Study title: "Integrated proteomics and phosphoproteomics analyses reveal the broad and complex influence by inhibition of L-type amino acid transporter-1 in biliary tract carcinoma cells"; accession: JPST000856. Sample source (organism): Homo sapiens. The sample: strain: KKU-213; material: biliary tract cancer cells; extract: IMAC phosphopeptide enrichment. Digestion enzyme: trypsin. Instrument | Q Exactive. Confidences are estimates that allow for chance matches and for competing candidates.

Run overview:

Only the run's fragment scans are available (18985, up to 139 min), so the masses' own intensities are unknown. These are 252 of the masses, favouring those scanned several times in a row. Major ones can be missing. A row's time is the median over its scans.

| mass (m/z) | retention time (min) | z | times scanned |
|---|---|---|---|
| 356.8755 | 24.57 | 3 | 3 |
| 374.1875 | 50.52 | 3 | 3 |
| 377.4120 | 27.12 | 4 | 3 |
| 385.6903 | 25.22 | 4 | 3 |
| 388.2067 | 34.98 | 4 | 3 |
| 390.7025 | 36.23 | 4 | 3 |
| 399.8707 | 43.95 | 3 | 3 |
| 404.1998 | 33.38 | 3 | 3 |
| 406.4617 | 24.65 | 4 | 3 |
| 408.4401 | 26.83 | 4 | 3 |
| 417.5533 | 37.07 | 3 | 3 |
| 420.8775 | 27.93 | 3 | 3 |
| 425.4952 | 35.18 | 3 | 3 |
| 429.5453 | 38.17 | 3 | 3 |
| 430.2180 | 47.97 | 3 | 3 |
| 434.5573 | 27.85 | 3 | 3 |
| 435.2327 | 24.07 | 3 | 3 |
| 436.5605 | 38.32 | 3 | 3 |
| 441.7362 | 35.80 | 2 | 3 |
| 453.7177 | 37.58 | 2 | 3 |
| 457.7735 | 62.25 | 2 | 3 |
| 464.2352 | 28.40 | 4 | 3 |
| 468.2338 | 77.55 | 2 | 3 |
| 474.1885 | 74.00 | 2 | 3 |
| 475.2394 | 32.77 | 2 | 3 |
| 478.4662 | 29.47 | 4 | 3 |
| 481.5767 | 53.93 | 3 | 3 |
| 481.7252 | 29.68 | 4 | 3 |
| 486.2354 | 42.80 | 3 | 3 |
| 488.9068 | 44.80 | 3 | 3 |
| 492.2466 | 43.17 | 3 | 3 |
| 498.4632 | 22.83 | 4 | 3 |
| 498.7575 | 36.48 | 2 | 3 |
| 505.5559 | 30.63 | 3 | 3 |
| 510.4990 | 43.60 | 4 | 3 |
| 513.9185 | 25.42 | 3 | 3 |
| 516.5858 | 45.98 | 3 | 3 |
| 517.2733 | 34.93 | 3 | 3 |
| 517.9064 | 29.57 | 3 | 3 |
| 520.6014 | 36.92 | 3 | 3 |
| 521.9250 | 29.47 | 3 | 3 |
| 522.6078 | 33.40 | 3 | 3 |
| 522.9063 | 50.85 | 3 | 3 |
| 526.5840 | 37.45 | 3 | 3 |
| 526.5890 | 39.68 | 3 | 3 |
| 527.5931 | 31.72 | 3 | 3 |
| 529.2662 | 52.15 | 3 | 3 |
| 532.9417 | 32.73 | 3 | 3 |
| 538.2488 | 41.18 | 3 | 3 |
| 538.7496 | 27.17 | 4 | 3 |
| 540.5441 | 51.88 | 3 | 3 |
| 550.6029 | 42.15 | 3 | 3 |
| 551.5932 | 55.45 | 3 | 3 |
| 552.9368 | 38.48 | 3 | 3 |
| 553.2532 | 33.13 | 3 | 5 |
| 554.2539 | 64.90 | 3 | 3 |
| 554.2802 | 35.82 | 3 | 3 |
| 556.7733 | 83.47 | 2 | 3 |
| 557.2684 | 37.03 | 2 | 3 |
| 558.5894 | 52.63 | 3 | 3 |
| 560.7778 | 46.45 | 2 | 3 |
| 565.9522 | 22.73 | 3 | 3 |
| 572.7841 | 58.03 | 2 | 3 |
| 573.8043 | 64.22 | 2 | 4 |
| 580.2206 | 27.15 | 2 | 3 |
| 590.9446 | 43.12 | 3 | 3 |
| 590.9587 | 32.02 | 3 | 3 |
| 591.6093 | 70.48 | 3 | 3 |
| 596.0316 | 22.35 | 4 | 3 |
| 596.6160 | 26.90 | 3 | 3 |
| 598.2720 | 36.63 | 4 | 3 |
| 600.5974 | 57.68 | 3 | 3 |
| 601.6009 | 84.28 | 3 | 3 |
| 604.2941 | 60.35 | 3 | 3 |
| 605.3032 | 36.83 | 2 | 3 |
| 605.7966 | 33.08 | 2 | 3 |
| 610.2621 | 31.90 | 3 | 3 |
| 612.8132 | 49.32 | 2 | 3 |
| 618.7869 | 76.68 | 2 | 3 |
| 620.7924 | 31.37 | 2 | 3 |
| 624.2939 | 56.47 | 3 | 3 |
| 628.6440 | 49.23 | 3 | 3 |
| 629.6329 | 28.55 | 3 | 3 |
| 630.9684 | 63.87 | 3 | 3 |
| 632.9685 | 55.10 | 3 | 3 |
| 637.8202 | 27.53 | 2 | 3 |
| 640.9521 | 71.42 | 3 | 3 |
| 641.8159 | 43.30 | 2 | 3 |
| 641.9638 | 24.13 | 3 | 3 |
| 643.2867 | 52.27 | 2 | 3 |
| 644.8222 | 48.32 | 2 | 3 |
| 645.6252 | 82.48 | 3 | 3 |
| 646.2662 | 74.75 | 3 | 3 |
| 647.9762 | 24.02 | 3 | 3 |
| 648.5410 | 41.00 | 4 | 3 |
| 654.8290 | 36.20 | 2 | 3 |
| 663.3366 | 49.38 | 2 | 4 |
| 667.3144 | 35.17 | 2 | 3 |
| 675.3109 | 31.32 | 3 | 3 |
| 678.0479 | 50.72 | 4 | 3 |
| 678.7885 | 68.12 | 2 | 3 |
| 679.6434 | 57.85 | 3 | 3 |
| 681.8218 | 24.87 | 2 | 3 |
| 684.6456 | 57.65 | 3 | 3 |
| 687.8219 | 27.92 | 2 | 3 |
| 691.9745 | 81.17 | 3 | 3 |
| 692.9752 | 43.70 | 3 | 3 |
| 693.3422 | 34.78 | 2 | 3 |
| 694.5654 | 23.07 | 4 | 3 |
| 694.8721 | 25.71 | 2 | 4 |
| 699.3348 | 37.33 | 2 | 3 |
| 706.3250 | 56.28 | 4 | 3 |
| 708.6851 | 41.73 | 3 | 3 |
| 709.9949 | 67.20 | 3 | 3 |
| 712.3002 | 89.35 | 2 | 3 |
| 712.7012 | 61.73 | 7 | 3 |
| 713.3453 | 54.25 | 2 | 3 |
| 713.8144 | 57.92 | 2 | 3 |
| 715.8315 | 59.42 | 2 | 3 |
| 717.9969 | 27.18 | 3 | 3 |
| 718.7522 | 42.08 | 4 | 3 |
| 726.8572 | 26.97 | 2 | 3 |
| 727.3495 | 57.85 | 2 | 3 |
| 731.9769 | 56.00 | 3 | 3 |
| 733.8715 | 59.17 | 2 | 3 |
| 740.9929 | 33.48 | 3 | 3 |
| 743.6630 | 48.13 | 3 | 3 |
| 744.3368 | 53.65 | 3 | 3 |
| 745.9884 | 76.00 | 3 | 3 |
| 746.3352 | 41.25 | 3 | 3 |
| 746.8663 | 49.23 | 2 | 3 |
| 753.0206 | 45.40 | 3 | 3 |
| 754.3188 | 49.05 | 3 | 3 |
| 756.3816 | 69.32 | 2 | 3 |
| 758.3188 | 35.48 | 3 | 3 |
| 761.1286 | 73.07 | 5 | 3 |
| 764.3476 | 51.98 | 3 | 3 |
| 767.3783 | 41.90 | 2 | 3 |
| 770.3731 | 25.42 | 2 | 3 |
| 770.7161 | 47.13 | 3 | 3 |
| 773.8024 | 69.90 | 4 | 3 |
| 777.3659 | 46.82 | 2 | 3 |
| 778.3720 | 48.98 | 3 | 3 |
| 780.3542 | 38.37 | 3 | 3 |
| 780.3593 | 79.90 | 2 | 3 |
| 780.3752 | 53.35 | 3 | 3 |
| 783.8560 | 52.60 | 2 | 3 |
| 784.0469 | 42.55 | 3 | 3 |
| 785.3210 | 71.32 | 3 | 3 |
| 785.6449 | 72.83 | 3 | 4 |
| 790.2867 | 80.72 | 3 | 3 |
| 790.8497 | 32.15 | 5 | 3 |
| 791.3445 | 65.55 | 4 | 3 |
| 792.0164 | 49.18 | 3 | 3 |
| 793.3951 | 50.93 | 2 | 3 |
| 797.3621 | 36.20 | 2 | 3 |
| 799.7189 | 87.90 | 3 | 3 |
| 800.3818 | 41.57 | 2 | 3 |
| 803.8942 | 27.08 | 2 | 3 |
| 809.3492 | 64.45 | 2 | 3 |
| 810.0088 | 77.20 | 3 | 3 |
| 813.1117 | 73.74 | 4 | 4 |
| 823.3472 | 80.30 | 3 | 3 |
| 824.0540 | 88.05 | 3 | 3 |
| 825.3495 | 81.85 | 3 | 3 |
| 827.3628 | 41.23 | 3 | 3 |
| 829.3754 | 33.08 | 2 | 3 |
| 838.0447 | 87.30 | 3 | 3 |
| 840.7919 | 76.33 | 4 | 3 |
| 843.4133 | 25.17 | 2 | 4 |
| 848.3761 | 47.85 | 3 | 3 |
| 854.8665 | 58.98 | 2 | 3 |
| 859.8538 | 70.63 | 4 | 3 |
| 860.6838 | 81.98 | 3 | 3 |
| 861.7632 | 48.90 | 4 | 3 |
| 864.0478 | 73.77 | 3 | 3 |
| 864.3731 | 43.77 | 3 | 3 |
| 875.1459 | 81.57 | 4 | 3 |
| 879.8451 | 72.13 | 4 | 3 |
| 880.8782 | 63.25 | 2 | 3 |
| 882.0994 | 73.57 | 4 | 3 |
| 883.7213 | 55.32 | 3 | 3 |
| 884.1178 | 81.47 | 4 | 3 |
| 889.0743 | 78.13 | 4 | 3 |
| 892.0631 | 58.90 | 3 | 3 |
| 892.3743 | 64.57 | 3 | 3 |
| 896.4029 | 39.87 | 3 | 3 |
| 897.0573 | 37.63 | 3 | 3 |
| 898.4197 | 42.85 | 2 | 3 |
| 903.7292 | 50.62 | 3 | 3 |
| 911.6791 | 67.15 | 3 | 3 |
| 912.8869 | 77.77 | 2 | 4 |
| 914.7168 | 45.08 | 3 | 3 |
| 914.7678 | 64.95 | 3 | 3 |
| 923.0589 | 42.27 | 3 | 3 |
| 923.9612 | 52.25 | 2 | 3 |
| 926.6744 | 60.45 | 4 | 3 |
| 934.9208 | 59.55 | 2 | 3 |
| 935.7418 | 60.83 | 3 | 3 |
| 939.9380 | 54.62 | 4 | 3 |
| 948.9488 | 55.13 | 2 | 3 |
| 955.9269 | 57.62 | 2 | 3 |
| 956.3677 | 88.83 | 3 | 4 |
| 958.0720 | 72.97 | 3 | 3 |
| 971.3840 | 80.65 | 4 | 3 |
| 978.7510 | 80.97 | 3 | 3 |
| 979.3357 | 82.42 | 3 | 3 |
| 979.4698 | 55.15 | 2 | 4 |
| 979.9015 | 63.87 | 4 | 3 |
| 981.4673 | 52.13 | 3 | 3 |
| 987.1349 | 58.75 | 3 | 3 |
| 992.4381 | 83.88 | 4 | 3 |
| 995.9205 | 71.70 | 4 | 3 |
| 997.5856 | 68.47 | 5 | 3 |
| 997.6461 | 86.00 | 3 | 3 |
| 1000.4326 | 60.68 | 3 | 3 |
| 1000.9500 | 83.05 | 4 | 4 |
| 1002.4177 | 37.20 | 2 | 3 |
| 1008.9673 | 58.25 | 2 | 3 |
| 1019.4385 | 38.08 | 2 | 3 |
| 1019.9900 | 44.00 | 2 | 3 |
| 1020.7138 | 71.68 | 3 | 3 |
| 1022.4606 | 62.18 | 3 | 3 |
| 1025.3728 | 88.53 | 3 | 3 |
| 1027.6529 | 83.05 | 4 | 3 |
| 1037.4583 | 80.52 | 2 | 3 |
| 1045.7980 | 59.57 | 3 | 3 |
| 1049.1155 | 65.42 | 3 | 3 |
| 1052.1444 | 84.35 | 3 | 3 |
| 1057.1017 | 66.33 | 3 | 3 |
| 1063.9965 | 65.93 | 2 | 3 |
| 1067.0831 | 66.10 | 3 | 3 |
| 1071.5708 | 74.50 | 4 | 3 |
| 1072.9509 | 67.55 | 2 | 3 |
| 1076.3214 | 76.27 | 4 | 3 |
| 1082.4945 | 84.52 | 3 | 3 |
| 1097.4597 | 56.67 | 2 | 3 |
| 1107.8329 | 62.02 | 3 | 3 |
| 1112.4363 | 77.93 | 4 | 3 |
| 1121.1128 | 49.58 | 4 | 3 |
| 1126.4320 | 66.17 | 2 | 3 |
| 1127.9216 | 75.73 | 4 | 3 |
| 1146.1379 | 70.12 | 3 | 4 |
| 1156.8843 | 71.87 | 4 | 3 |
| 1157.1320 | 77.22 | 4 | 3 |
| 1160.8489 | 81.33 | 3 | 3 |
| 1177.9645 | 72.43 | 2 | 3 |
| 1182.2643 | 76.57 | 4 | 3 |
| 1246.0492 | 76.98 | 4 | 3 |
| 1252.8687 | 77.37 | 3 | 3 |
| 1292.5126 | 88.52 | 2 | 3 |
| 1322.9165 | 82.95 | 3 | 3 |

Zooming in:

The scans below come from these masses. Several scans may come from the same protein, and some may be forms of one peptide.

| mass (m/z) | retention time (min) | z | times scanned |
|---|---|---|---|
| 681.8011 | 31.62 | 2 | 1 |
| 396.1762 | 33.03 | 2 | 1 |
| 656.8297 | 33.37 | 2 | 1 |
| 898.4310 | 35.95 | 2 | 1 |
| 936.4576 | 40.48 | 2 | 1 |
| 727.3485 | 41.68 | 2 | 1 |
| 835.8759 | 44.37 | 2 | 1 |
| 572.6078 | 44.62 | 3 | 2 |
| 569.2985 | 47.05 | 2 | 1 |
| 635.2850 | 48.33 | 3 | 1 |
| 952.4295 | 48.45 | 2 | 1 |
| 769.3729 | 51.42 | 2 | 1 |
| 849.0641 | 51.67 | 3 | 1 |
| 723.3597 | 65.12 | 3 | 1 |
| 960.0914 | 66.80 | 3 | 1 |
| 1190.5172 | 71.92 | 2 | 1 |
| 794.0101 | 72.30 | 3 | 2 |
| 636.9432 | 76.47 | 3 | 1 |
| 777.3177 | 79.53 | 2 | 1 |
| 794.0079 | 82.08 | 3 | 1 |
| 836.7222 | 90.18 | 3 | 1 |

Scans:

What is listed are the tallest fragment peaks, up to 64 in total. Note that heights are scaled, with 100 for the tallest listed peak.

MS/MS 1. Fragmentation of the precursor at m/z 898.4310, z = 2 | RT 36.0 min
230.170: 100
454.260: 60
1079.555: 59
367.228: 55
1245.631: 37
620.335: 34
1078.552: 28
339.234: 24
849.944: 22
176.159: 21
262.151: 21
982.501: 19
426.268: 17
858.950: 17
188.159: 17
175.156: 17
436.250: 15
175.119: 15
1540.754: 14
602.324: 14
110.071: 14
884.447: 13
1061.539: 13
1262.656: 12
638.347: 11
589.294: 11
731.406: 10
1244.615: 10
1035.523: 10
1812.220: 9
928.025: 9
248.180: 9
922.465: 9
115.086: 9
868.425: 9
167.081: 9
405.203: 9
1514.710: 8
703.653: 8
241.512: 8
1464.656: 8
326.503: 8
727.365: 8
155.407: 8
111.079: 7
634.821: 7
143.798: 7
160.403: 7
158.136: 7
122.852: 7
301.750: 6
First choice: (tmt)-HSPS(ph)PPPPTPTESR
Match confidence: highly likely, 90%
Other candidates: (tmt)-HS(ph)PSPPPPTPTESR (less likely, 5%)
Ions assigned (first sequence): 110.071 -> H immonium | 175.119 -> y1 | 230.170 -> cleaved tag | 262.151 -> y2 | 339.234 -> a1 | 367.228 -> b1 | 426.268 -> a2 | 436.250 -> b2-H2O | 454.260 -> b2 | 589.294 -> y5 | 620.335 -> b4-H3PO4 | 884.447 -> y8 | 1078.552 -> y10 | 1244.615 -> y12-H3PO4

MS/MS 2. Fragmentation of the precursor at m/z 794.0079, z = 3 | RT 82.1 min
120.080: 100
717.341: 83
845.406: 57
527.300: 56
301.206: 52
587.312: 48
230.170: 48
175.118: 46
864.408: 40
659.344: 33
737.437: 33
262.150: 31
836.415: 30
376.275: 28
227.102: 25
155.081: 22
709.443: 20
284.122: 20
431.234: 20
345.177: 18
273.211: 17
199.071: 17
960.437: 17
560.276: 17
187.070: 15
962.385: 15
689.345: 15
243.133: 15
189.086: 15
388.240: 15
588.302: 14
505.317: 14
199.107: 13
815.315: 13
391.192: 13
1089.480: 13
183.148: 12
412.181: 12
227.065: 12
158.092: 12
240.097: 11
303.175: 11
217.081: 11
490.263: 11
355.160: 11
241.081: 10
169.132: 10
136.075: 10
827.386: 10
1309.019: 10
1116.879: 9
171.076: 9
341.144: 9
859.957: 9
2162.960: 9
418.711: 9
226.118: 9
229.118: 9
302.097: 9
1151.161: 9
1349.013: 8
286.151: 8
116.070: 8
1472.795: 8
First choice: (tmt)-ASMS(ph)EFLESEDGEVEQQR
Match confidence: highly likely, 90%
Ions assigned: 120.080 -> F immonium | 158.092 -> y1-NH3 | 175.118 -> y1 | 187.070 -> int(GE) | 189.086 -> int(ES-CO) | 199.071 -> int(ES-H2O) | 217.081 -> int(ES) | 229.118 -> int(EV) | 230.170 -> cleaved tag | 243.133 -> int(LE) | 273.211 -> a1 | 286.151 -> y2-NH3 | 301.206 -> b1 | 302.097 -> int(EDG) | 303.175 -> y2 | 388.240 -> b2 | 431.234 -> y3 | 560.276 -> y4 | 588.302 -> b4-H3PO4 | 659.344 -> y5 | 717.341 -> b5-H3PO4 | 815.315 -> b5 | 827.386 -> y7-H2O | 845.406 -> y7 | 864.408 -> b6-H3PO4 | 960.437 -> y8 | 962.385 -> b6 | 1089.480 -> y9

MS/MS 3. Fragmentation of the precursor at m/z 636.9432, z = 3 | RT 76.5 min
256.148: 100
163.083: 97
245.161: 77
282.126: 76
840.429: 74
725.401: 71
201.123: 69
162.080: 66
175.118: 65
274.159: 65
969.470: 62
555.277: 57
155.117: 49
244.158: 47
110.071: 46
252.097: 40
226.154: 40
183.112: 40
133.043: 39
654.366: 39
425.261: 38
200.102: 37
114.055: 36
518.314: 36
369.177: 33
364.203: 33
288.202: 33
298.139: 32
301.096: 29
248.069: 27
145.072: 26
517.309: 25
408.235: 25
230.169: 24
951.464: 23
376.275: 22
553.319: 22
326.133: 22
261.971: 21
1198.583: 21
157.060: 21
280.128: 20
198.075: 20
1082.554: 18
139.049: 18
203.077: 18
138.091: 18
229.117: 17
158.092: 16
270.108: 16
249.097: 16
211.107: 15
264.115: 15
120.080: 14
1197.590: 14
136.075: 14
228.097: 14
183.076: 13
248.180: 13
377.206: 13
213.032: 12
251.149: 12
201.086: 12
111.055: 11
First choice: (ac)-ASC(cam)AS(ph)IDIEDATQHLR
Match confidence: highly likely, 90%
Other candidates: (ac)-AS(ph)C(cam)ASIDIEDATQHLR (less likely, 5%)
Ions assigned (first sequence): 110.071 -> H immonium | 114.055 -> b1 | 133.043 -> C(cam) immonium | 158.092 -> y1-NH3 | 175.118 -> y1 | 183.076 -> b2-H2O | 201.086 -> b2 | 288.202 -> y2 | 408.235 -> y3-NH3 | 425.261 -> y3 | 553.319 -> y4 | 654.366 -> y5 | 725.401 -> y6 | 840.429 -> y7 | 951.464 -> y8-H2O | 969.470 -> y8 | 1082.554 -> y9 | 1197.590 -> y10

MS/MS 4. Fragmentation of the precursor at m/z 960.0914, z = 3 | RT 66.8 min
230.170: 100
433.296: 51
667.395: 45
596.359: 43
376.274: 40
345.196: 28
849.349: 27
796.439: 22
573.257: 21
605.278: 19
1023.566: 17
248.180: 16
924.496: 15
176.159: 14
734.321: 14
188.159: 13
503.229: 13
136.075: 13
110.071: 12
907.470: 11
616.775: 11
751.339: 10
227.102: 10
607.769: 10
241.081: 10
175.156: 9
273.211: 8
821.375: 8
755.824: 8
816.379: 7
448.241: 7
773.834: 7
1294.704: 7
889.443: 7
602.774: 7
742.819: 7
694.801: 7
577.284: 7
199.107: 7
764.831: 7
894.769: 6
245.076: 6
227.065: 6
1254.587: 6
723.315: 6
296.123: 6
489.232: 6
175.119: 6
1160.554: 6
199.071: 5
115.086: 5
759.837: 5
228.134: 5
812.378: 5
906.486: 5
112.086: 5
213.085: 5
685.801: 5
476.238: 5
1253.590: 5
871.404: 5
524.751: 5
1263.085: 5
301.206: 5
First choice: (tmt)-DMEEDRAS(ph)SSS(ph)GTIVQEAYGK(tmt)
Match confidence: about even, 40%
Other candidates: (tmt)-DMEEDRAS(ph)SS(ph)SGTIVQEAYGK(tmt) (less likely, 30%); (tmt)-DMEEDRAS(ph)SSSGT(ph)IVQEAYGK(tmt) (less likely, 10%); (tmt)-DMEEDRAS(ph)S(ph)SSGTIVQEAYGK(tmt) (less likely, 5%)
Ions assigned (first sequence): 112.086 -> R-NH3 immonium | 136.075 -> Y immonium | 227.065 -> int(ED-H2O) | 228.134 -> int(VQ) | 230.170 -> cleaved tag | 245.076 -> int(ED) | 345.196 -> b1 | 376.274 -> y1 | 433.296 -> y2 | 448.241 -> a2 | 476.238 -> b2 | 503.229 -> b6^2 | 573.257 -> b8-H3PO4^2 | 577.284 -> a3 | 596.359 -> y3 | 605.278 -> b3 | 616.775 -> b9-H3PO4^2 | 667.395 -> y4 | 734.321 -> b4 | 796.439 -> y5 | 849.349 -> b5 | 906.486 -> y6-H2O | 907.470 -> y6-NH3 | 924.496 -> y6 | 1023.566 -> y7

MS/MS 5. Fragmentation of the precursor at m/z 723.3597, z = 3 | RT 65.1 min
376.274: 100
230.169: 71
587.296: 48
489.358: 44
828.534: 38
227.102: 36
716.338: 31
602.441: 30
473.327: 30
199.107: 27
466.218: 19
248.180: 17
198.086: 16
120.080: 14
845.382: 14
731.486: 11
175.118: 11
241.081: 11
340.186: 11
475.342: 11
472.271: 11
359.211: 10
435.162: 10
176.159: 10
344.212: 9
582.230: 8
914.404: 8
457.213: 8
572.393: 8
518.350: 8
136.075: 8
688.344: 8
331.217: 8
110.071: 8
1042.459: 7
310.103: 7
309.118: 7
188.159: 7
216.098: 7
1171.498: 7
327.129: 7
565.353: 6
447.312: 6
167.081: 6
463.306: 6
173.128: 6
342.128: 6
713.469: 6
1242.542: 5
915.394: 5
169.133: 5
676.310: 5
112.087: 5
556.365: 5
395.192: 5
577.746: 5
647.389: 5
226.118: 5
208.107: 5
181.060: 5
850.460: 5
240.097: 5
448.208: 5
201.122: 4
First choice: (tmt)-NQDEES(ph)QEAPELLK(tmt)
Match confidence: highly likely, 90%
Ions assigned: 199.107 -> int(PE-CO) | 227.102 -> int(PE) | 230.169 -> cleaved tag | 340.186 -> int(PEL) | 344.212 -> b1 | 376.274 -> y1 | 472.271 -> b2 | 489.358 -> y2 | 587.296 -> b3 | 602.441 -> y3 | 688.344 -> a4 | 713.469 -> y4-H2O | 716.338 -> b4 | 731.486 -> y4 | 828.534 -> y5 | 845.382 -> b5 | 914.404 -> b6-H3PO4 | 1042.459 -> b7-H3PO4 | 1171.498 -> b8-H3PO4 | 1242.542 -> b9-H3PO4

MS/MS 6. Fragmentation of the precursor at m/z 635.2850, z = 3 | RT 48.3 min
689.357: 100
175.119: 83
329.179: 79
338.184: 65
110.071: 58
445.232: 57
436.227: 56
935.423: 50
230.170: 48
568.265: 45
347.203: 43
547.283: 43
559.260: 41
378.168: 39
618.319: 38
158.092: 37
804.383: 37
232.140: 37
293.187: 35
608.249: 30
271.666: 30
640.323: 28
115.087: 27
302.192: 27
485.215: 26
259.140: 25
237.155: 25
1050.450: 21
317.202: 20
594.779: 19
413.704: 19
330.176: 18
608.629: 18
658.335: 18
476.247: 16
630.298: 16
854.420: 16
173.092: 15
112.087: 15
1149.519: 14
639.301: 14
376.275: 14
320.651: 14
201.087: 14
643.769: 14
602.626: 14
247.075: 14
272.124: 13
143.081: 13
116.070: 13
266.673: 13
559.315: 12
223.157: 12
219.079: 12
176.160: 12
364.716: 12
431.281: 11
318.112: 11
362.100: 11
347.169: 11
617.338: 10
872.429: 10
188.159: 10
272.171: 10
First choice: (tmt)-SRS(ph)DVDMDAAAEATR
Match confidence: almost certain, 98%
Ions assigned: 112.087 -> R-NH3 immonium | 115.087 -> int(AA-CO) | 143.081 -> int(AA) | 158.092 -> y1-NH3 | 173.092 -> int(AT) | 175.119 -> y1 | 201.087 -> int(AE) | 219.079 -> int(DM-CO) | 230.170 -> cleaved tag | 237.155 -> b2^2 | 247.075 -> int(DM) | 259.140 -> y2-NH3 | 271.666 -> b3-H3PO4^2 | 272.124 -> int(AAE) | 317.202 -> b1 | 318.112 -> int(MDA) | 320.651 -> b3^2 | 329.179 -> b4-H3PO4^2 | 330.176 -> y3-NH3 | 347.203 -> y3 | 362.100 -> int(DMD) | 378.168 -> b4^2 | 436.227 -> b6-H3PO4^2 | 476.247 -> y4 | 485.215 -> b6^2 | 547.283 -> y5 | 559.260 -> b8-H3PO4^2 | 594.779 -> b9-H3PO4^2 | 602.626 -> precursor-H3PO4^3 | 608.249 -> b8^2 | 618.319 -> y6 | 630.298 -> b10-H3PO4^2 | 643.769 -> b9^2 | 689.357 -> y7 | 804.383 -> y8 | 935.423 -> y9 | 1050.450 -> y10 | 1149.519 -> y11

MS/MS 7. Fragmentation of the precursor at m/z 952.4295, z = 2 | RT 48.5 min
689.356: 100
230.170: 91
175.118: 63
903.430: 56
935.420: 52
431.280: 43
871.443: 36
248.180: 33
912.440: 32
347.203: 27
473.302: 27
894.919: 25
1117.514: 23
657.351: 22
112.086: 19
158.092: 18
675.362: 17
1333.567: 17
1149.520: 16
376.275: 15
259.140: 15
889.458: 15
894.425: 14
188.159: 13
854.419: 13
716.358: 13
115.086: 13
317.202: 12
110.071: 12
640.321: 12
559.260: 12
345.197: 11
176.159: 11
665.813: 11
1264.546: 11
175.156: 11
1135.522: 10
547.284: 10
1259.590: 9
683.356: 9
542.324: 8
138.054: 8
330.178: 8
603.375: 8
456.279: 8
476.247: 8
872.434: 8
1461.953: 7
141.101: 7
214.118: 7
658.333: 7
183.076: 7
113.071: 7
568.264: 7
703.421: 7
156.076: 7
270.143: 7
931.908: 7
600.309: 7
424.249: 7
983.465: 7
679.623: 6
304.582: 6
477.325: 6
The same neutral mass as scan 6, at another charge and at about the same time. Recurring here: that scan's b1, y1, y3, y4, y5, y7, y9 and y11.
First choice: (tmt)-SRS(ph)DVDMDAAAEATR
Match confidence: almost certain, 99%
Ions assigned: 112.086 -> R-NH3 immonium | 158.092 -> y1-NH3 | 175.118 -> y1 | 214.118 -> int(AAA) | 230.170 -> cleaved tag | 259.140 -> y2-NH3 | 317.202 -> b1 | 330.178 -> y3-NH3 | 347.203 -> y3 | 456.279 -> b2-NH3 | 473.302 -> b2 | 476.247 -> y4 | 542.324 -> b3-H3PO4 | 547.284 -> y5 | 559.260 -> b8-H3PO4^2 | 600.309 -> y6-H2O | 657.351 -> b4-H3PO4 | 665.813 -> b11-H3PO4^2 | 689.356 -> y7 | 871.443 -> b6-H3PO4 | 903.430 -> precursor-H3PO4^2 | 935.420 -> y9 | 1117.514 -> b8-H3PO4 | 1149.520 -> y11 | 1259.590 -> b10-H3PO4 | 1264.546 -> y12 | 1333.567 -> y13-H3PO4

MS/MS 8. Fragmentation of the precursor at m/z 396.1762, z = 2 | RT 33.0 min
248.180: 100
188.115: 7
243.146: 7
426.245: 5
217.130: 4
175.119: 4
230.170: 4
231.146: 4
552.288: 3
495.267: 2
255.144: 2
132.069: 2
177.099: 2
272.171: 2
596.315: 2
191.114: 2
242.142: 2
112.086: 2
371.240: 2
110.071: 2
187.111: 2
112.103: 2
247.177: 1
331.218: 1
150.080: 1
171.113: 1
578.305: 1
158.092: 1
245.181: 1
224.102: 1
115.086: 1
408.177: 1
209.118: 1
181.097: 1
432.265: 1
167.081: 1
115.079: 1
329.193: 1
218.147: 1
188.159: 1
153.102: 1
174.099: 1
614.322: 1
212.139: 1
First choice: (ac)-T(ph)APAGPR
Match confidence: less likely, 35%
Ions assigned: 112.086 -> R-NH3 immonium | 158.092 -> y1-NH3 | 175.119 -> y1 | 255.144 -> y2-NH3 | 272.171 -> y2 | 329.193 -> y3

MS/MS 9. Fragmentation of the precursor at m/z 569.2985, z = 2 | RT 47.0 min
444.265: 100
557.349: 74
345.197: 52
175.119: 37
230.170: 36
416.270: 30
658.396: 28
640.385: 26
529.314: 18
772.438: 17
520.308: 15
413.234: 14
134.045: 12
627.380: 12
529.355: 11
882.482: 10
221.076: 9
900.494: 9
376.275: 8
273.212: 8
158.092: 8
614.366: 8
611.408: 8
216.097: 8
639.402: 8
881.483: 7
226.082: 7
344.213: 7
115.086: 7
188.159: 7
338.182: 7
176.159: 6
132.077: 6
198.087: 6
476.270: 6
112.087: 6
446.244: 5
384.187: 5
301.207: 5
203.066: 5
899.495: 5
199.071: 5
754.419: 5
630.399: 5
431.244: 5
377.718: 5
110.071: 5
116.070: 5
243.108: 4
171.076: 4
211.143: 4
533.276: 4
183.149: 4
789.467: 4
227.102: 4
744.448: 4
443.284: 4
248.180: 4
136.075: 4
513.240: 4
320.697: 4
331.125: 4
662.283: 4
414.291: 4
First choice: (tmt)-AIGS(ph)VPER
Match confidence: about even, 50%
Ions assigned: 112.087 -> R-NH3 immonium | 158.092 -> y1-NH3 | 175.119 -> y1 | 230.170 -> cleaved tag | 273.212 -> a1 | 301.207 -> b1 | 384.187 -> y3-NH3 | 414.291 -> b2 | 520.308 -> precursor-H3PO4^2 | 639.402 -> b5-H3PO4

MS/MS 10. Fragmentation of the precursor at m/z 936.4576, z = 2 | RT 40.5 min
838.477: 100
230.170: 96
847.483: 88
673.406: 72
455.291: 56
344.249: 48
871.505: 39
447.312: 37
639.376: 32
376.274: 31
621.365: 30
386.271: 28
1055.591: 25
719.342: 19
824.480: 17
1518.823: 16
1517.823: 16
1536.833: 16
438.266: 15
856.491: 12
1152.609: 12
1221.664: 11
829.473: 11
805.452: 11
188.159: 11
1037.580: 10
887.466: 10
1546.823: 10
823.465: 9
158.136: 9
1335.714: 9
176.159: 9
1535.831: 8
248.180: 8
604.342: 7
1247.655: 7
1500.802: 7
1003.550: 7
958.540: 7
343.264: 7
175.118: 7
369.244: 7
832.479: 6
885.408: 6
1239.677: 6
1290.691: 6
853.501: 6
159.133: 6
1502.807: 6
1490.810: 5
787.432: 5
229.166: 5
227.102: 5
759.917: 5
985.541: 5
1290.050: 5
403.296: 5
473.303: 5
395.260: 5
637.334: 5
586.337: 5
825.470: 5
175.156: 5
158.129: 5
First choice: (tmt)-RS(ph)PS(ph)PSPTPEAK(tmt)
Match confidence: highly likely, 85%
Other candidates: (tmt)-RS(ph)PSPS(ph)PTPEAK(tmt) (less likely, 10%)
Ions assigned (first sequence): 230.170 -> cleaved tag | 376.274 -> y1 | 386.271 -> b1 | 447.312 -> y2 | 455.291 -> b2-H3PO4 | 673.406 -> y4 | 719.342 -> b4-H3PO4 | 853.501 -> y6-H2O | 871.505 -> y6 | 887.466 -> precursor-H3PO4^2 | 958.540 -> y7 | 1037.580 -> y8-H2O | 1055.591 -> y8 | 1221.664 -> y10-H3PO4

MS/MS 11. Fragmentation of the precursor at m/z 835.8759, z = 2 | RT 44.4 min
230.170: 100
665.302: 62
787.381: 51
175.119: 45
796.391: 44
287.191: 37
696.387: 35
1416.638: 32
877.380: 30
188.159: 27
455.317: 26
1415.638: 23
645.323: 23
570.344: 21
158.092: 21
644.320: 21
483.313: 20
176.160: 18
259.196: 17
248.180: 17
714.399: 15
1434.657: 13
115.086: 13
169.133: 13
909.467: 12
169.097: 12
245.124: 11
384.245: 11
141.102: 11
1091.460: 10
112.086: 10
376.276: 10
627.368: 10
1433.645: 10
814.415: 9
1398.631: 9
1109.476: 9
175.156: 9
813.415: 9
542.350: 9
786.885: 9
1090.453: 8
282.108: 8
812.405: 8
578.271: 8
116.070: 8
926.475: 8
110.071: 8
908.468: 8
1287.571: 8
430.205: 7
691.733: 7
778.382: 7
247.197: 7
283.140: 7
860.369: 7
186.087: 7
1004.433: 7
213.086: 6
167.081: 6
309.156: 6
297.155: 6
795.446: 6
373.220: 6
First choice: (tmt)-GPVSGS(ph)PDSMNASR
Match confidence: almost certain, 99%
Ions assigned: 112.086 -> R-NH3 immonium | 158.092 -> y1-NH3 | 175.119 -> y1 | 230.170 -> cleaved tag | 245.124 -> y2-NH3 | 259.196 -> a1 | 287.191 -> b1 | 384.245 -> b2 | 430.205 -> y4-NH3 | 455.317 -> a3 | 483.313 -> b3 | 542.350 -> a4 | 570.344 -> b4 | 578.271 -> y5 | 627.368 -> b5 | 665.302 -> y6 | 696.387 -> b6-H3PO4 | 786.885 -> precursor-H3PO4^2 | 877.380 -> y8 | 908.468 -> b8-H3PO4 | 1090.453 -> y11-H3PO4 | 1091.460 -> y11-H3PO4 isotope

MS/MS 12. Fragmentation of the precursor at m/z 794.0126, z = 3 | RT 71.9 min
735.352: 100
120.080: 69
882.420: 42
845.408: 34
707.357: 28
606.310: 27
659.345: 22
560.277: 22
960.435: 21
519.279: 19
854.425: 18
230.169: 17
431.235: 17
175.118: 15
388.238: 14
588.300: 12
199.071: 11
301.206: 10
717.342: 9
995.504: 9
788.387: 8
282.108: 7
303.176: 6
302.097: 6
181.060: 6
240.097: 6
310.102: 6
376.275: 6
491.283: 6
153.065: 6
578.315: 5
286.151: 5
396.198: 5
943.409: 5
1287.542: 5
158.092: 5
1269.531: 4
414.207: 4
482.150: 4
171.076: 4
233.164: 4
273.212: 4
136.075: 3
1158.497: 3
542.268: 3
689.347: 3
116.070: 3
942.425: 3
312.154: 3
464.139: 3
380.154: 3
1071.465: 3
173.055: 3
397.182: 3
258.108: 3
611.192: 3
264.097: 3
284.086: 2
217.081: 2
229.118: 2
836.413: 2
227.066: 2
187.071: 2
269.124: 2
Same precursor as scan 2, but 10 min earlier. A modification may sit on another residue here, which would move the fragments between the two sites. Recurring here: that scan's b2, y1, y2, y3, y4, y5, y7 and y8.
First choice: (tmt)-ASMSEFLES(ph)EDGEVEQQR
Match confidence: almost certain, 99%
Ions assigned: 120.080 -> F immonium | 158.092 -> y1-NH3 | 173.055 -> int(DG) | 175.118 -> y1 | 187.071 -> int(GE) | 199.071 -> int(SE-H2O) | 217.081 -> int(SE) | 229.118 -> int(EV) | 230.169 -> cleaved tag | 240.097 -> int(EQ-H2O) | 258.108 -> int(EQ) | 273.212 -> a1 | 284.086 -> int(EDG-H2O) | 286.151 -> y2-NH3 | 301.206 -> b1 | 302.097 -> int(EDG) | 303.176 -> y2 | 388.238 -> b2 | 414.207 -> y3-NH3 | 431.235 -> y3 | 491.283 -> a3 | 519.279 -> b3 | 542.268 -> y4-H2O | 560.277 -> y4 | 578.315 -> a4 | 588.300 -> b4-H2O | 606.310 -> b4 | 659.345 -> y5 | 707.357 -> a5 | 717.342 -> b5-H2O | 735.352 -> b5 | 788.387 -> y6 | 845.408 -> y7 | 854.425 -> a6 | 882.420 -> b6 | 942.425 -> y8-H2O | 943.409 -> y8-NH3 | 960.435 -> y8 | 995.504 -> b7 | 1071.465 -> y9-H2O | 1158.497 -> y10-H3PO4 | 1287.542 -> y11-H3PO4

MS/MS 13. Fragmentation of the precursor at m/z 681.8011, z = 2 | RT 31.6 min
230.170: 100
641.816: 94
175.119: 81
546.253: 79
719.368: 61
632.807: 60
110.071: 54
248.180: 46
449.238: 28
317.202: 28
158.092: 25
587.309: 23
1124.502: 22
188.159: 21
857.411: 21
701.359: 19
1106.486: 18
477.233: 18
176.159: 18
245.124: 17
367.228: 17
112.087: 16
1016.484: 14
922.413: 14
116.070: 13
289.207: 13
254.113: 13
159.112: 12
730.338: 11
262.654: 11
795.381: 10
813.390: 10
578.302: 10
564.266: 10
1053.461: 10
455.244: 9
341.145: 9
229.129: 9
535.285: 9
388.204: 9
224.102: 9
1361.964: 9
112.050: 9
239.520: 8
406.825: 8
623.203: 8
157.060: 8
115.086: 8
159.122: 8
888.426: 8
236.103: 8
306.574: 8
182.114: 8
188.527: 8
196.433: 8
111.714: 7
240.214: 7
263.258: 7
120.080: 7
First choice: (tmt)-SC(cam)S(ph)PSSSVSR
Match confidence: highly likely, 95%
Ions assigned: 112.087 -> R-NH3 immonium | 158.092 -> y1-NH3 | 175.119 -> y1 | 230.170 -> cleaved tag | 245.124 -> y2-NH3 | 289.207 -> a1 | 317.202 -> b1 | 449.238 -> a2 | 477.233 -> b2 | 535.285 -> y5 | 546.253 -> b3-H3PO4 | 632.807 -> precursor-H3PO4^2 | 701.359 -> y7-H2O | 719.368 -> y7 | 730.338 -> b5-H3PO4

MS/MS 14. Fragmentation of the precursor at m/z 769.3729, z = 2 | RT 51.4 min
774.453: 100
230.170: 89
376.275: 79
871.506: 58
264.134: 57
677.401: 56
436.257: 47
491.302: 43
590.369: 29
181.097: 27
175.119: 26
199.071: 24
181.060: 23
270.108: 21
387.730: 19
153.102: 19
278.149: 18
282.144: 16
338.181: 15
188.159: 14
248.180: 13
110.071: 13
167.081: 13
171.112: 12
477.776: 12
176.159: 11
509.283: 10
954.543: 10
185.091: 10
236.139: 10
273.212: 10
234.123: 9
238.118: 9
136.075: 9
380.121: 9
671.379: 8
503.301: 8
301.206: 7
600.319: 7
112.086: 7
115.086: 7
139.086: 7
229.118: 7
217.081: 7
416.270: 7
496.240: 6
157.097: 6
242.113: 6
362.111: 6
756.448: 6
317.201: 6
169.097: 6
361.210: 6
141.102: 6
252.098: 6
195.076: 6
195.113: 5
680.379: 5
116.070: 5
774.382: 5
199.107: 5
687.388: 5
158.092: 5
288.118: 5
First choice: (ac)-SSAPTT(ph)PPSVDK(tmt)
Match confidence: almost certain, 98%
Ions assigned: 141.102 -> int(AP-CO) | 157.097 -> int(PS-CO) | 167.081 -> int(PS-H2O) | 169.097 -> int(AP) | 171.112 -> int(PT-CO) | 181.097 -> int(PT-H2O) | 185.091 -> int(PS) | 195.113 -> int(PP) | 199.071 -> b2-H2O | 199.107 -> int(PT) | 217.081 -> b2 | 230.170 -> cleaved tag | 264.134 -> int(PPS-H2O) | 270.108 -> b3-H2O | 282.144 -> int(PPS) | 288.118 -> b3 | 362.111 -> int(PTT(ph)-H2O) | 376.275 -> y1 | 380.121 -> int(PTT(ph)) | 436.257 -> y6^2 | 477.776 -> y7-H3PO4^2 | 491.302 -> y2 | 496.240 -> int(PPSVD) | 590.369 -> y3 | 677.401 -> y4 | 756.448 -> y5-H2O | 774.453 -> y5 | 871.506 -> y6 | 954.543 -> y7-H3PO4

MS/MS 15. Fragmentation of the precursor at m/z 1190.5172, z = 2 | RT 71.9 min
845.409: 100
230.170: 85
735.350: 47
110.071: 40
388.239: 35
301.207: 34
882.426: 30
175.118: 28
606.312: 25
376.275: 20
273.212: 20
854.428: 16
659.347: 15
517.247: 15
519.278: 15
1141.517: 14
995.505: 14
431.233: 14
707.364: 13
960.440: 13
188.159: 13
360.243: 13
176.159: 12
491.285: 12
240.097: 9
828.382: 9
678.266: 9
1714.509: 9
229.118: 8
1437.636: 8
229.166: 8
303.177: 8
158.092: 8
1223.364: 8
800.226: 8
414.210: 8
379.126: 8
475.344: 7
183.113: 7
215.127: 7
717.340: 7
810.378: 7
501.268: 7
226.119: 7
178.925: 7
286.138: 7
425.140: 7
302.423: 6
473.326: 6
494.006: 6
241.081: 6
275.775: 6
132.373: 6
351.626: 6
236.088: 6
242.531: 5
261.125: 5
Same neutral mass as scan 12, at another charge and at about the same time. Shared peaks include scan 12's b6, b7, y1, y2, y3, y5, y7 and y8.
First choice: (tmt)-ASMSEFLES(ph)EDGEVEQQR
Match confidence: almost certain, 99%
Ions assigned: 158.092 -> y1-NH3 | 175.118 -> y1 | 229.118 -> int(EV) | 230.170 -> cleaved tag | 273.212 -> a1 | 286.138 -> int(GEV) | 301.207 -> b1 | 303.177 -> y2 | 360.243 -> a2 | 388.239 -> b2 | 414.210 -> y3-NH3 | 431.233 -> y3 | 491.285 -> a3 | 501.268 -> b3-H2O | 519.278 -> b3 | 606.312 -> b4 | 659.347 -> y5 | 717.340 -> b5-H2O | 735.350 -> b5 | 828.382 -> y7-NH3 | 845.409 -> y7 | 854.428 -> a6 | 882.426 -> b6 | 960.440 -> y8 | 995.505 -> b7 | 1141.517 -> precursor-H3PO4^2 | 1437.636 -> b11-H3PO4

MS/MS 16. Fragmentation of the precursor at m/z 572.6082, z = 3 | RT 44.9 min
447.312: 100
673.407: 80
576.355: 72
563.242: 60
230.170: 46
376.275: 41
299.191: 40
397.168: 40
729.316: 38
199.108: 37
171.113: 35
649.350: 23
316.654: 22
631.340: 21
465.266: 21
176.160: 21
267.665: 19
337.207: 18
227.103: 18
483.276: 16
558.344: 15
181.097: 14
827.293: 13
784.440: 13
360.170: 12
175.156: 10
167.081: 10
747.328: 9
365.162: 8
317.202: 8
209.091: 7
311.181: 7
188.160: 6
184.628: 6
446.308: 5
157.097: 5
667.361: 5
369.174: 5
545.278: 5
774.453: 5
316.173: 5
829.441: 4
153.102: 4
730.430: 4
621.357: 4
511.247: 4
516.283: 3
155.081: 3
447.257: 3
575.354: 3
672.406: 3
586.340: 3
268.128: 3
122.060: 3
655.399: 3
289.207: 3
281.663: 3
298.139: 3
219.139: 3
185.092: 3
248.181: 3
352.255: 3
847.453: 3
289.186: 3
Relative to scan 10, the neutral mass is about 156.10 Da lighter. Shared peaks include that scan's y1, y2 and y4.
First choice: (tmt)-S(ph)PSPS(ph)PTPEAK(tmt)
Match confidence: about even, 50%
Other candidates: (tmt)-S(ph)PS(ph)PSPTPEAK(tmt) (about even, 40%); (tmt)-S(ph)PSPSPT(ph)PEAK(tmt) (less likely, 5%)
Ions assigned (first sequence): 157.097 -> int(PS-CO) | 167.081 -> int(PS-H2O) | 171.113 -> int(PT-CO) | 181.097 -> int(PT-H2O) | 185.092 -> int(PS) | 199.108 -> int(PT) | 209.091 -> int(PE-H2O) | 227.103 -> int(PE) | 230.170 -> cleaved tag | 298.139 -> int(PEA) | 337.207 -> y4^2 | 369.174 -> a1 | 376.275 -> y1 | 397.168 -> b1 | 447.312 -> y2 | 483.276 -> b3-H3PO4 | 511.247 -> y7-NH3^2 | 558.344 -> y3-H2O | 563.242 -> b3-H2O | 576.355 -> y3 | 655.399 -> y4-H2O | 673.407 -> y4 | 747.328 -> b5-H3PO4 | 774.453 -> y5 | 827.293 -> b5-H2O

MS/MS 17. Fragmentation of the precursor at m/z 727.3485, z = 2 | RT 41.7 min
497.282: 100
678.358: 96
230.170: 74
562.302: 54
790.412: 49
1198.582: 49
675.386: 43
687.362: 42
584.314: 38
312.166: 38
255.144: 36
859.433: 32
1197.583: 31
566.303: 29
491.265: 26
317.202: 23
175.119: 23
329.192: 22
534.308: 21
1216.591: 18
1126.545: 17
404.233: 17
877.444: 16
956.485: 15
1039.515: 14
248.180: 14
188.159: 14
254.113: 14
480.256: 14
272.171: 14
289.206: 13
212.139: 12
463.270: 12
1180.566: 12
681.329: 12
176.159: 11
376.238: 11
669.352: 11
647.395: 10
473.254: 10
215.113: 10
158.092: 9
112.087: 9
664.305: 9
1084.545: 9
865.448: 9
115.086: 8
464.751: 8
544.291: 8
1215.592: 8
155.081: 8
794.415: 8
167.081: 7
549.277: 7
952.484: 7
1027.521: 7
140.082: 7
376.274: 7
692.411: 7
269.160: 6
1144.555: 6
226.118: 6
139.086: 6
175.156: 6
First choice: (tmt)-SSSALDS(ph)PAGPR
Match confidence: almost certain, 99%
Ions assigned: 112.087 -> R-NH3 immonium | 155.081 -> int(GP) | 158.092 -> y1-NH3 | 175.119 -> y1 | 226.118 -> int(PAG) | 230.170 -> cleaved tag | 255.144 -> y2-NH3 | 272.171 -> y2 | 289.206 -> a1 | 312.166 -> y3-NH3 | 317.202 -> b1 | 329.192 -> y3 | 376.238 -> a2 | 404.233 -> b2 | 463.270 -> a3 | 473.254 -> b3-H2O | 480.256 -> y5-NH3 | 491.265 -> b3 | 497.282 -> y5 | 534.308 -> a4 | 544.291 -> b4-H2O | 562.302 -> b4 | 566.303 -> y6-H3PO4 | 647.395 -> a5 | 675.386 -> b5 | 678.358 -> precursor-H3PO4^2 | 681.329 -> y7-H3PO4 | 790.412 -> b6 | 794.415 -> y8-H3PO4 | 859.433 -> b7-H3PO4 | 865.448 -> y9-H3PO4 | 952.484 -> y10-H3PO4 | 956.485 -> b8-H3PO4 | 1027.521 -> b9-H3PO4 | 1039.515 -> y11-H3PO4 | 1084.545 -> b10-H3PO4

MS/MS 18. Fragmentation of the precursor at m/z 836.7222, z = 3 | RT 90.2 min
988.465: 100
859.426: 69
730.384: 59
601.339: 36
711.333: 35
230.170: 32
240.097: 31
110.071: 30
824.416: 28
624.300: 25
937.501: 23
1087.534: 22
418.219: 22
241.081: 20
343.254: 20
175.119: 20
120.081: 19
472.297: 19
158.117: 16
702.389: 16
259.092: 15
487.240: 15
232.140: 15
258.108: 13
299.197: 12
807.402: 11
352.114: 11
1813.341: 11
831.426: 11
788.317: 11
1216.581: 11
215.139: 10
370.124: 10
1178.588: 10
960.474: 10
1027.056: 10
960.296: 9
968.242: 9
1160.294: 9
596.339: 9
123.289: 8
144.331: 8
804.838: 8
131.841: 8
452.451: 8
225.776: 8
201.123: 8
First choice: (tmt)-IEEEEEVEQELLSHS(ph)WGR
Match confidence: almost certain, 99%
Ions assigned: 110.071 -> H immonium | 175.119 -> y1 | 201.123 -> int(LS) | 230.170 -> cleaved tag | 232.140 -> y2 | 240.097 -> int(EQ-H2O) | 241.081 -> int(EE-H2O) | 258.108 -> int(EQ) | 259.092 -> int(EE) | 343.254 -> b1 | 418.219 -> y3 | 472.297 -> b2 | 487.240 -> y4-H3PO4 | 601.339 -> b3 | 624.300 -> y5-H3PO4 | 702.389 -> a4 | 711.333 -> y6-H3PO4 | 730.384 -> b4 | 824.416 -> y7-H3PO4 | 831.426 -> a5 | 859.426 -> b5 | 937.501 -> y8-H3PO4 | 960.474 -> a6 | 988.465 -> b6 | 1087.534 -> b7 | 1216.581 -> b8

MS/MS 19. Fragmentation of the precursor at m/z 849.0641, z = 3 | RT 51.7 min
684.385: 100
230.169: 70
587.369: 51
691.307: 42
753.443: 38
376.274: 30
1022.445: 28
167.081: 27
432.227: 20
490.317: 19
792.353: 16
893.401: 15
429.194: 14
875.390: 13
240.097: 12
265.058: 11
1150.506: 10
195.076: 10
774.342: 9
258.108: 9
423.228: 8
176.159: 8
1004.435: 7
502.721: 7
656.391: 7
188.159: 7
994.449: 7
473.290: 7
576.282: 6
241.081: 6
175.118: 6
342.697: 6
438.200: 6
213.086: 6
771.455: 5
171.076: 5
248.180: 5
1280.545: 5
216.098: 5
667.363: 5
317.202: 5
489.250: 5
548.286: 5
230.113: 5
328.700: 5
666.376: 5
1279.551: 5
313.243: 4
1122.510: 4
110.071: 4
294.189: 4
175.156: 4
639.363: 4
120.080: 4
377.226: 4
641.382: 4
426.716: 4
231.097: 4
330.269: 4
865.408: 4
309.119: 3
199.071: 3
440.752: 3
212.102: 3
First choice: (tmt)-SDGSDTTEQESTNLPS(ph)PNK(tmt)
Match confidence: almost certain, 99%
Ions assigned: 212.102 -> int(PN) | 213.086 -> int(TE-H2O) | 216.098 -> int(TN) | 230.113 -> int(EQ-CO) | 230.169 -> cleaved tag | 231.097 -> int(TE) | 240.097 -> int(EQ-H2O) | 258.108 -> int(EQ) | 265.058 -> int(PS(ph)) | 294.189 -> y3^2 | 317.202 -> b1 | 328.700 -> y4-H3PO4^2 | 376.274 -> y1 | 377.226 -> y5-H3PO4^2 | 432.227 -> b2 | 473.290 -> y2-NH3 | 489.250 -> b3 | 490.317 -> y2 | 548.286 -> a4 | 576.282 -> b4 | 587.369 -> y3 | 656.391 -> y4-H3PO4 | 691.307 -> b5 | 753.443 -> y5-H3PO4 | 774.342 -> b6-H2O | 792.353 -> b6 | 865.408 -> a7 | 875.390 -> b7-H2O | 893.401 -> b7 | 994.449 -> a8 | 1004.435 -> b8-H2O | 1022.445 -> b8 | 1122.510 -> a9 | 1150.506 -> b9 | 1279.551 -> b10 | 1280.545 -> b10 isotope

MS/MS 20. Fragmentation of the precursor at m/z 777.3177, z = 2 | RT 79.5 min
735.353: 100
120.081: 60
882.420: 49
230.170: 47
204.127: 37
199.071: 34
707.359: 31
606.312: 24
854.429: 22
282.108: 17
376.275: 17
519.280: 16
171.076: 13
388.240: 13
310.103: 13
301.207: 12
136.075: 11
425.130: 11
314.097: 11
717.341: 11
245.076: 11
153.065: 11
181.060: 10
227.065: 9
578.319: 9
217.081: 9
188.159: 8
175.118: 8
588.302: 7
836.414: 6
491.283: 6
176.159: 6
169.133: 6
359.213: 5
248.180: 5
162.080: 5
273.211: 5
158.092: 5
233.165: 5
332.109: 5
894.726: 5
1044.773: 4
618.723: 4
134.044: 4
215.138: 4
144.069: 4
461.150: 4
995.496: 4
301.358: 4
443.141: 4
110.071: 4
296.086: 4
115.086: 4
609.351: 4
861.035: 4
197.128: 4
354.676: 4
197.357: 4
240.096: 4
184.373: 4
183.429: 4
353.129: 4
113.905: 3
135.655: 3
Compared with scan 12, the neutral mass is about 826.40 Da lighter. Shared peaks include that scan's b1, b2, b3, b4, b5, b6 and b7. Moved by the same mass: that scan's y8 to 134.044 (y1 here).
First choice: (tmt)-ASMSEFLES(ph)ED
Match confidence: almost certain, 99%
Ions assigned: 120.081 -> F immonium | 134.044 -> y1 | 199.071 -> int(SE-H2O) | 217.081 -> int(SE) | 230.170 -> cleaved tag | 245.076 -> y2-H2O | 273.211 -> a1 | 301.207 -> b1 | 332.109 -> y3-H3PO4 | 388.240 -> b2 | 461.150 -> y4-H3PO4 | 491.283 -> a3 | 519.280 -> b3 | 578.319 -> a4 | 588.302 -> b4-H2O | 606.312 -> b4 | 707.359 -> a5 | 717.341 -> b5-H2O | 735.353 -> b5 | 854.429 -> a6 | 882.420 -> b6 | 995.496 -> b7

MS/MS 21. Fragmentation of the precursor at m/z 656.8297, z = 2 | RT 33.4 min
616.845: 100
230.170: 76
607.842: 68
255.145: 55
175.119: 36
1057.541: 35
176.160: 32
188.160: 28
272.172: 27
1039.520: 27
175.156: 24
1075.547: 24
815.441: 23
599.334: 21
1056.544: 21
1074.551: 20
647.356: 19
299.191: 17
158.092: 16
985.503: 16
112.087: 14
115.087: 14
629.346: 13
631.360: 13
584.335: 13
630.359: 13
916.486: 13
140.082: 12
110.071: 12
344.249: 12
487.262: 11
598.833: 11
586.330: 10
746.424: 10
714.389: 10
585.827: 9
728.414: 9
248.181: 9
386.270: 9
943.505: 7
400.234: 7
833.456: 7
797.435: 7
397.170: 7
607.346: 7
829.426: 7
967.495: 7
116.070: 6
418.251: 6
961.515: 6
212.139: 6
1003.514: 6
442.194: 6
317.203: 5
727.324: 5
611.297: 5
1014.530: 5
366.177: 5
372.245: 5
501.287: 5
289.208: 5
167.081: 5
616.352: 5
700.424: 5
First choice: (tmt)-S(ph)TTQVSQPR
Match confidence: about even, 55%
Other candidates: (tmt)-STT(ph)QVSQPR (about even, 40%)
Ions assigned (first sequence): 112.087 -> R-NH3 immonium | 158.092 -> y1-NH3 | 175.119 -> y1 | 230.170 -> cleaved tag | 255.145 -> y2-NH3 | 272.172 -> y2 | 397.170 -> b1 | 400.234 -> y3 | 487.262 -> y4 | 501.287 -> b3-H3PO4 | 586.330 -> y5 | 607.842 -> precursor-H3PO4^2 | 629.346 -> b4-H3PO4 | 714.389 -> y6 | 727.324 -> b4 | 728.414 -> b5-H3PO4 | 797.435 -> y7-H2O | 815.441 -> y7 | 916.486 -> y8 | 943.505 -> b7-H3PO4

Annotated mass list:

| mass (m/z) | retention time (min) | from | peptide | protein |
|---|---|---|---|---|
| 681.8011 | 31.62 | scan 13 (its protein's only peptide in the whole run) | (tmt)-SC(cam)S(ph)PSSSVSR | CSRNP1 (rests on one peptide) |
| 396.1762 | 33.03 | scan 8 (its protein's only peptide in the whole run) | (ac)-T(ph)APAGPR (only a guess) | MCOLN1, if the peptide is right (rests on one peptide) |
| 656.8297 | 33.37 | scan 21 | (tmt)-S(ph)TTQVSQPR (site uncertain) | CEP131 |
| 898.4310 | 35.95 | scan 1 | (tmt)-HSPS(ph)PPPPTPTESR (site uncertain) | SMARCC1 |
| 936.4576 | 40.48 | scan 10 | (tmt)-RS(ph)PS(ph)PSPTPEAK(tmt) (site uncertain) | SMARCC2 |
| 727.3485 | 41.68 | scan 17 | (tmt)-SSSALDS(ph)PAGPR | CEP131 |
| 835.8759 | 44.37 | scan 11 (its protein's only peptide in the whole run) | (tmt)-GPVSGS(ph)PDSMNASR | IKBKB (rests on one peptide) |
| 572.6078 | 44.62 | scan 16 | (tmt)-S(ph)PSPS(ph)PTPEAK(tmt) (site uncertain) | SMARCC2 |
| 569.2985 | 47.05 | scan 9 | (tmt)-AIGS(ph)VPER (uncertain) | CEP131, if the peptide is right |
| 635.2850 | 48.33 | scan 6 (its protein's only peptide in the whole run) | (tmt)-SRS(ph)DVDMDAAAEATR | ARHGEF11 (rests on one peptide) |
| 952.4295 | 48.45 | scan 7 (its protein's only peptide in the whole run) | (tmt)-SRS(ph)DVDMDAAAEATR | ARHGEF11 (rests on one peptide) |
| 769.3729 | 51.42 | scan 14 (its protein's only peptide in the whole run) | (ac)-SSAPTT(ph)PPSVDK(tmt) | PPP2R5E (rests on one peptide) |
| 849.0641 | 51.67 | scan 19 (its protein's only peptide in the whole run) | (tmt)-SDGSDTTEQESTNLPS(ph)PNK(tmt) | CRYBG3 (rests on one peptide) |
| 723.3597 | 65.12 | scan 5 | (tmt)-NQDEES(ph)QEAPELLK(tmt) | ABCF1 |
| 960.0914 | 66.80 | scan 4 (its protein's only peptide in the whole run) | (tmt)-DMEEDRAS(ph)SSS(ph)GTIVQEAYGK(tmt) (site uncertain) | SYNE2 (rests on one peptide) |
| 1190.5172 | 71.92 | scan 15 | (tmt)-ASMSEFLES(ph)EDGEVEQQR | SUZ12 |
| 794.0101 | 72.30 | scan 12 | (tmt)-ASMSEFLES(ph)EDGEVEQQR | SUZ12 |
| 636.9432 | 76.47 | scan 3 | (ac)-ASC(cam)AS(ph)IDIEDATQHLR (site uncertain) | EDC4 |
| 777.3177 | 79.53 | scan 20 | (tmt)-ASMSEFLES(ph)ED | SUZ12 |
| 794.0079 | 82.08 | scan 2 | (tmt)-ASMS(ph)EFLESEDGEVEQQR | SUZ12 |
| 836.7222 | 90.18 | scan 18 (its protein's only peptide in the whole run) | (tmt)-IEEEEEVEQELLSHS(ph)WGR | PRAG1 (rests on one peptide) |

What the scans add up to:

- Scans 2, 12, 15 and 20: 2 peptides of Polycomb protein SUZ12 (SUZ12, Q15022). These scans cover residues 538-555 of its 739 residues.
- Scans 10 and 16: 2 peptides of SWI/SNF complex subunit SMARCC2 (SMARCC2, Q8TAQ2). These scans cover residues 301-312 of its 1214 residues.
- Scans 17 and 21: 2 peptides of Centrosomal protein of 131 kDa (CEP131, Q9UPN4). These scans cover residues 78-86 and 144-155 of its 1083 residues. Scan 9 may belong here too.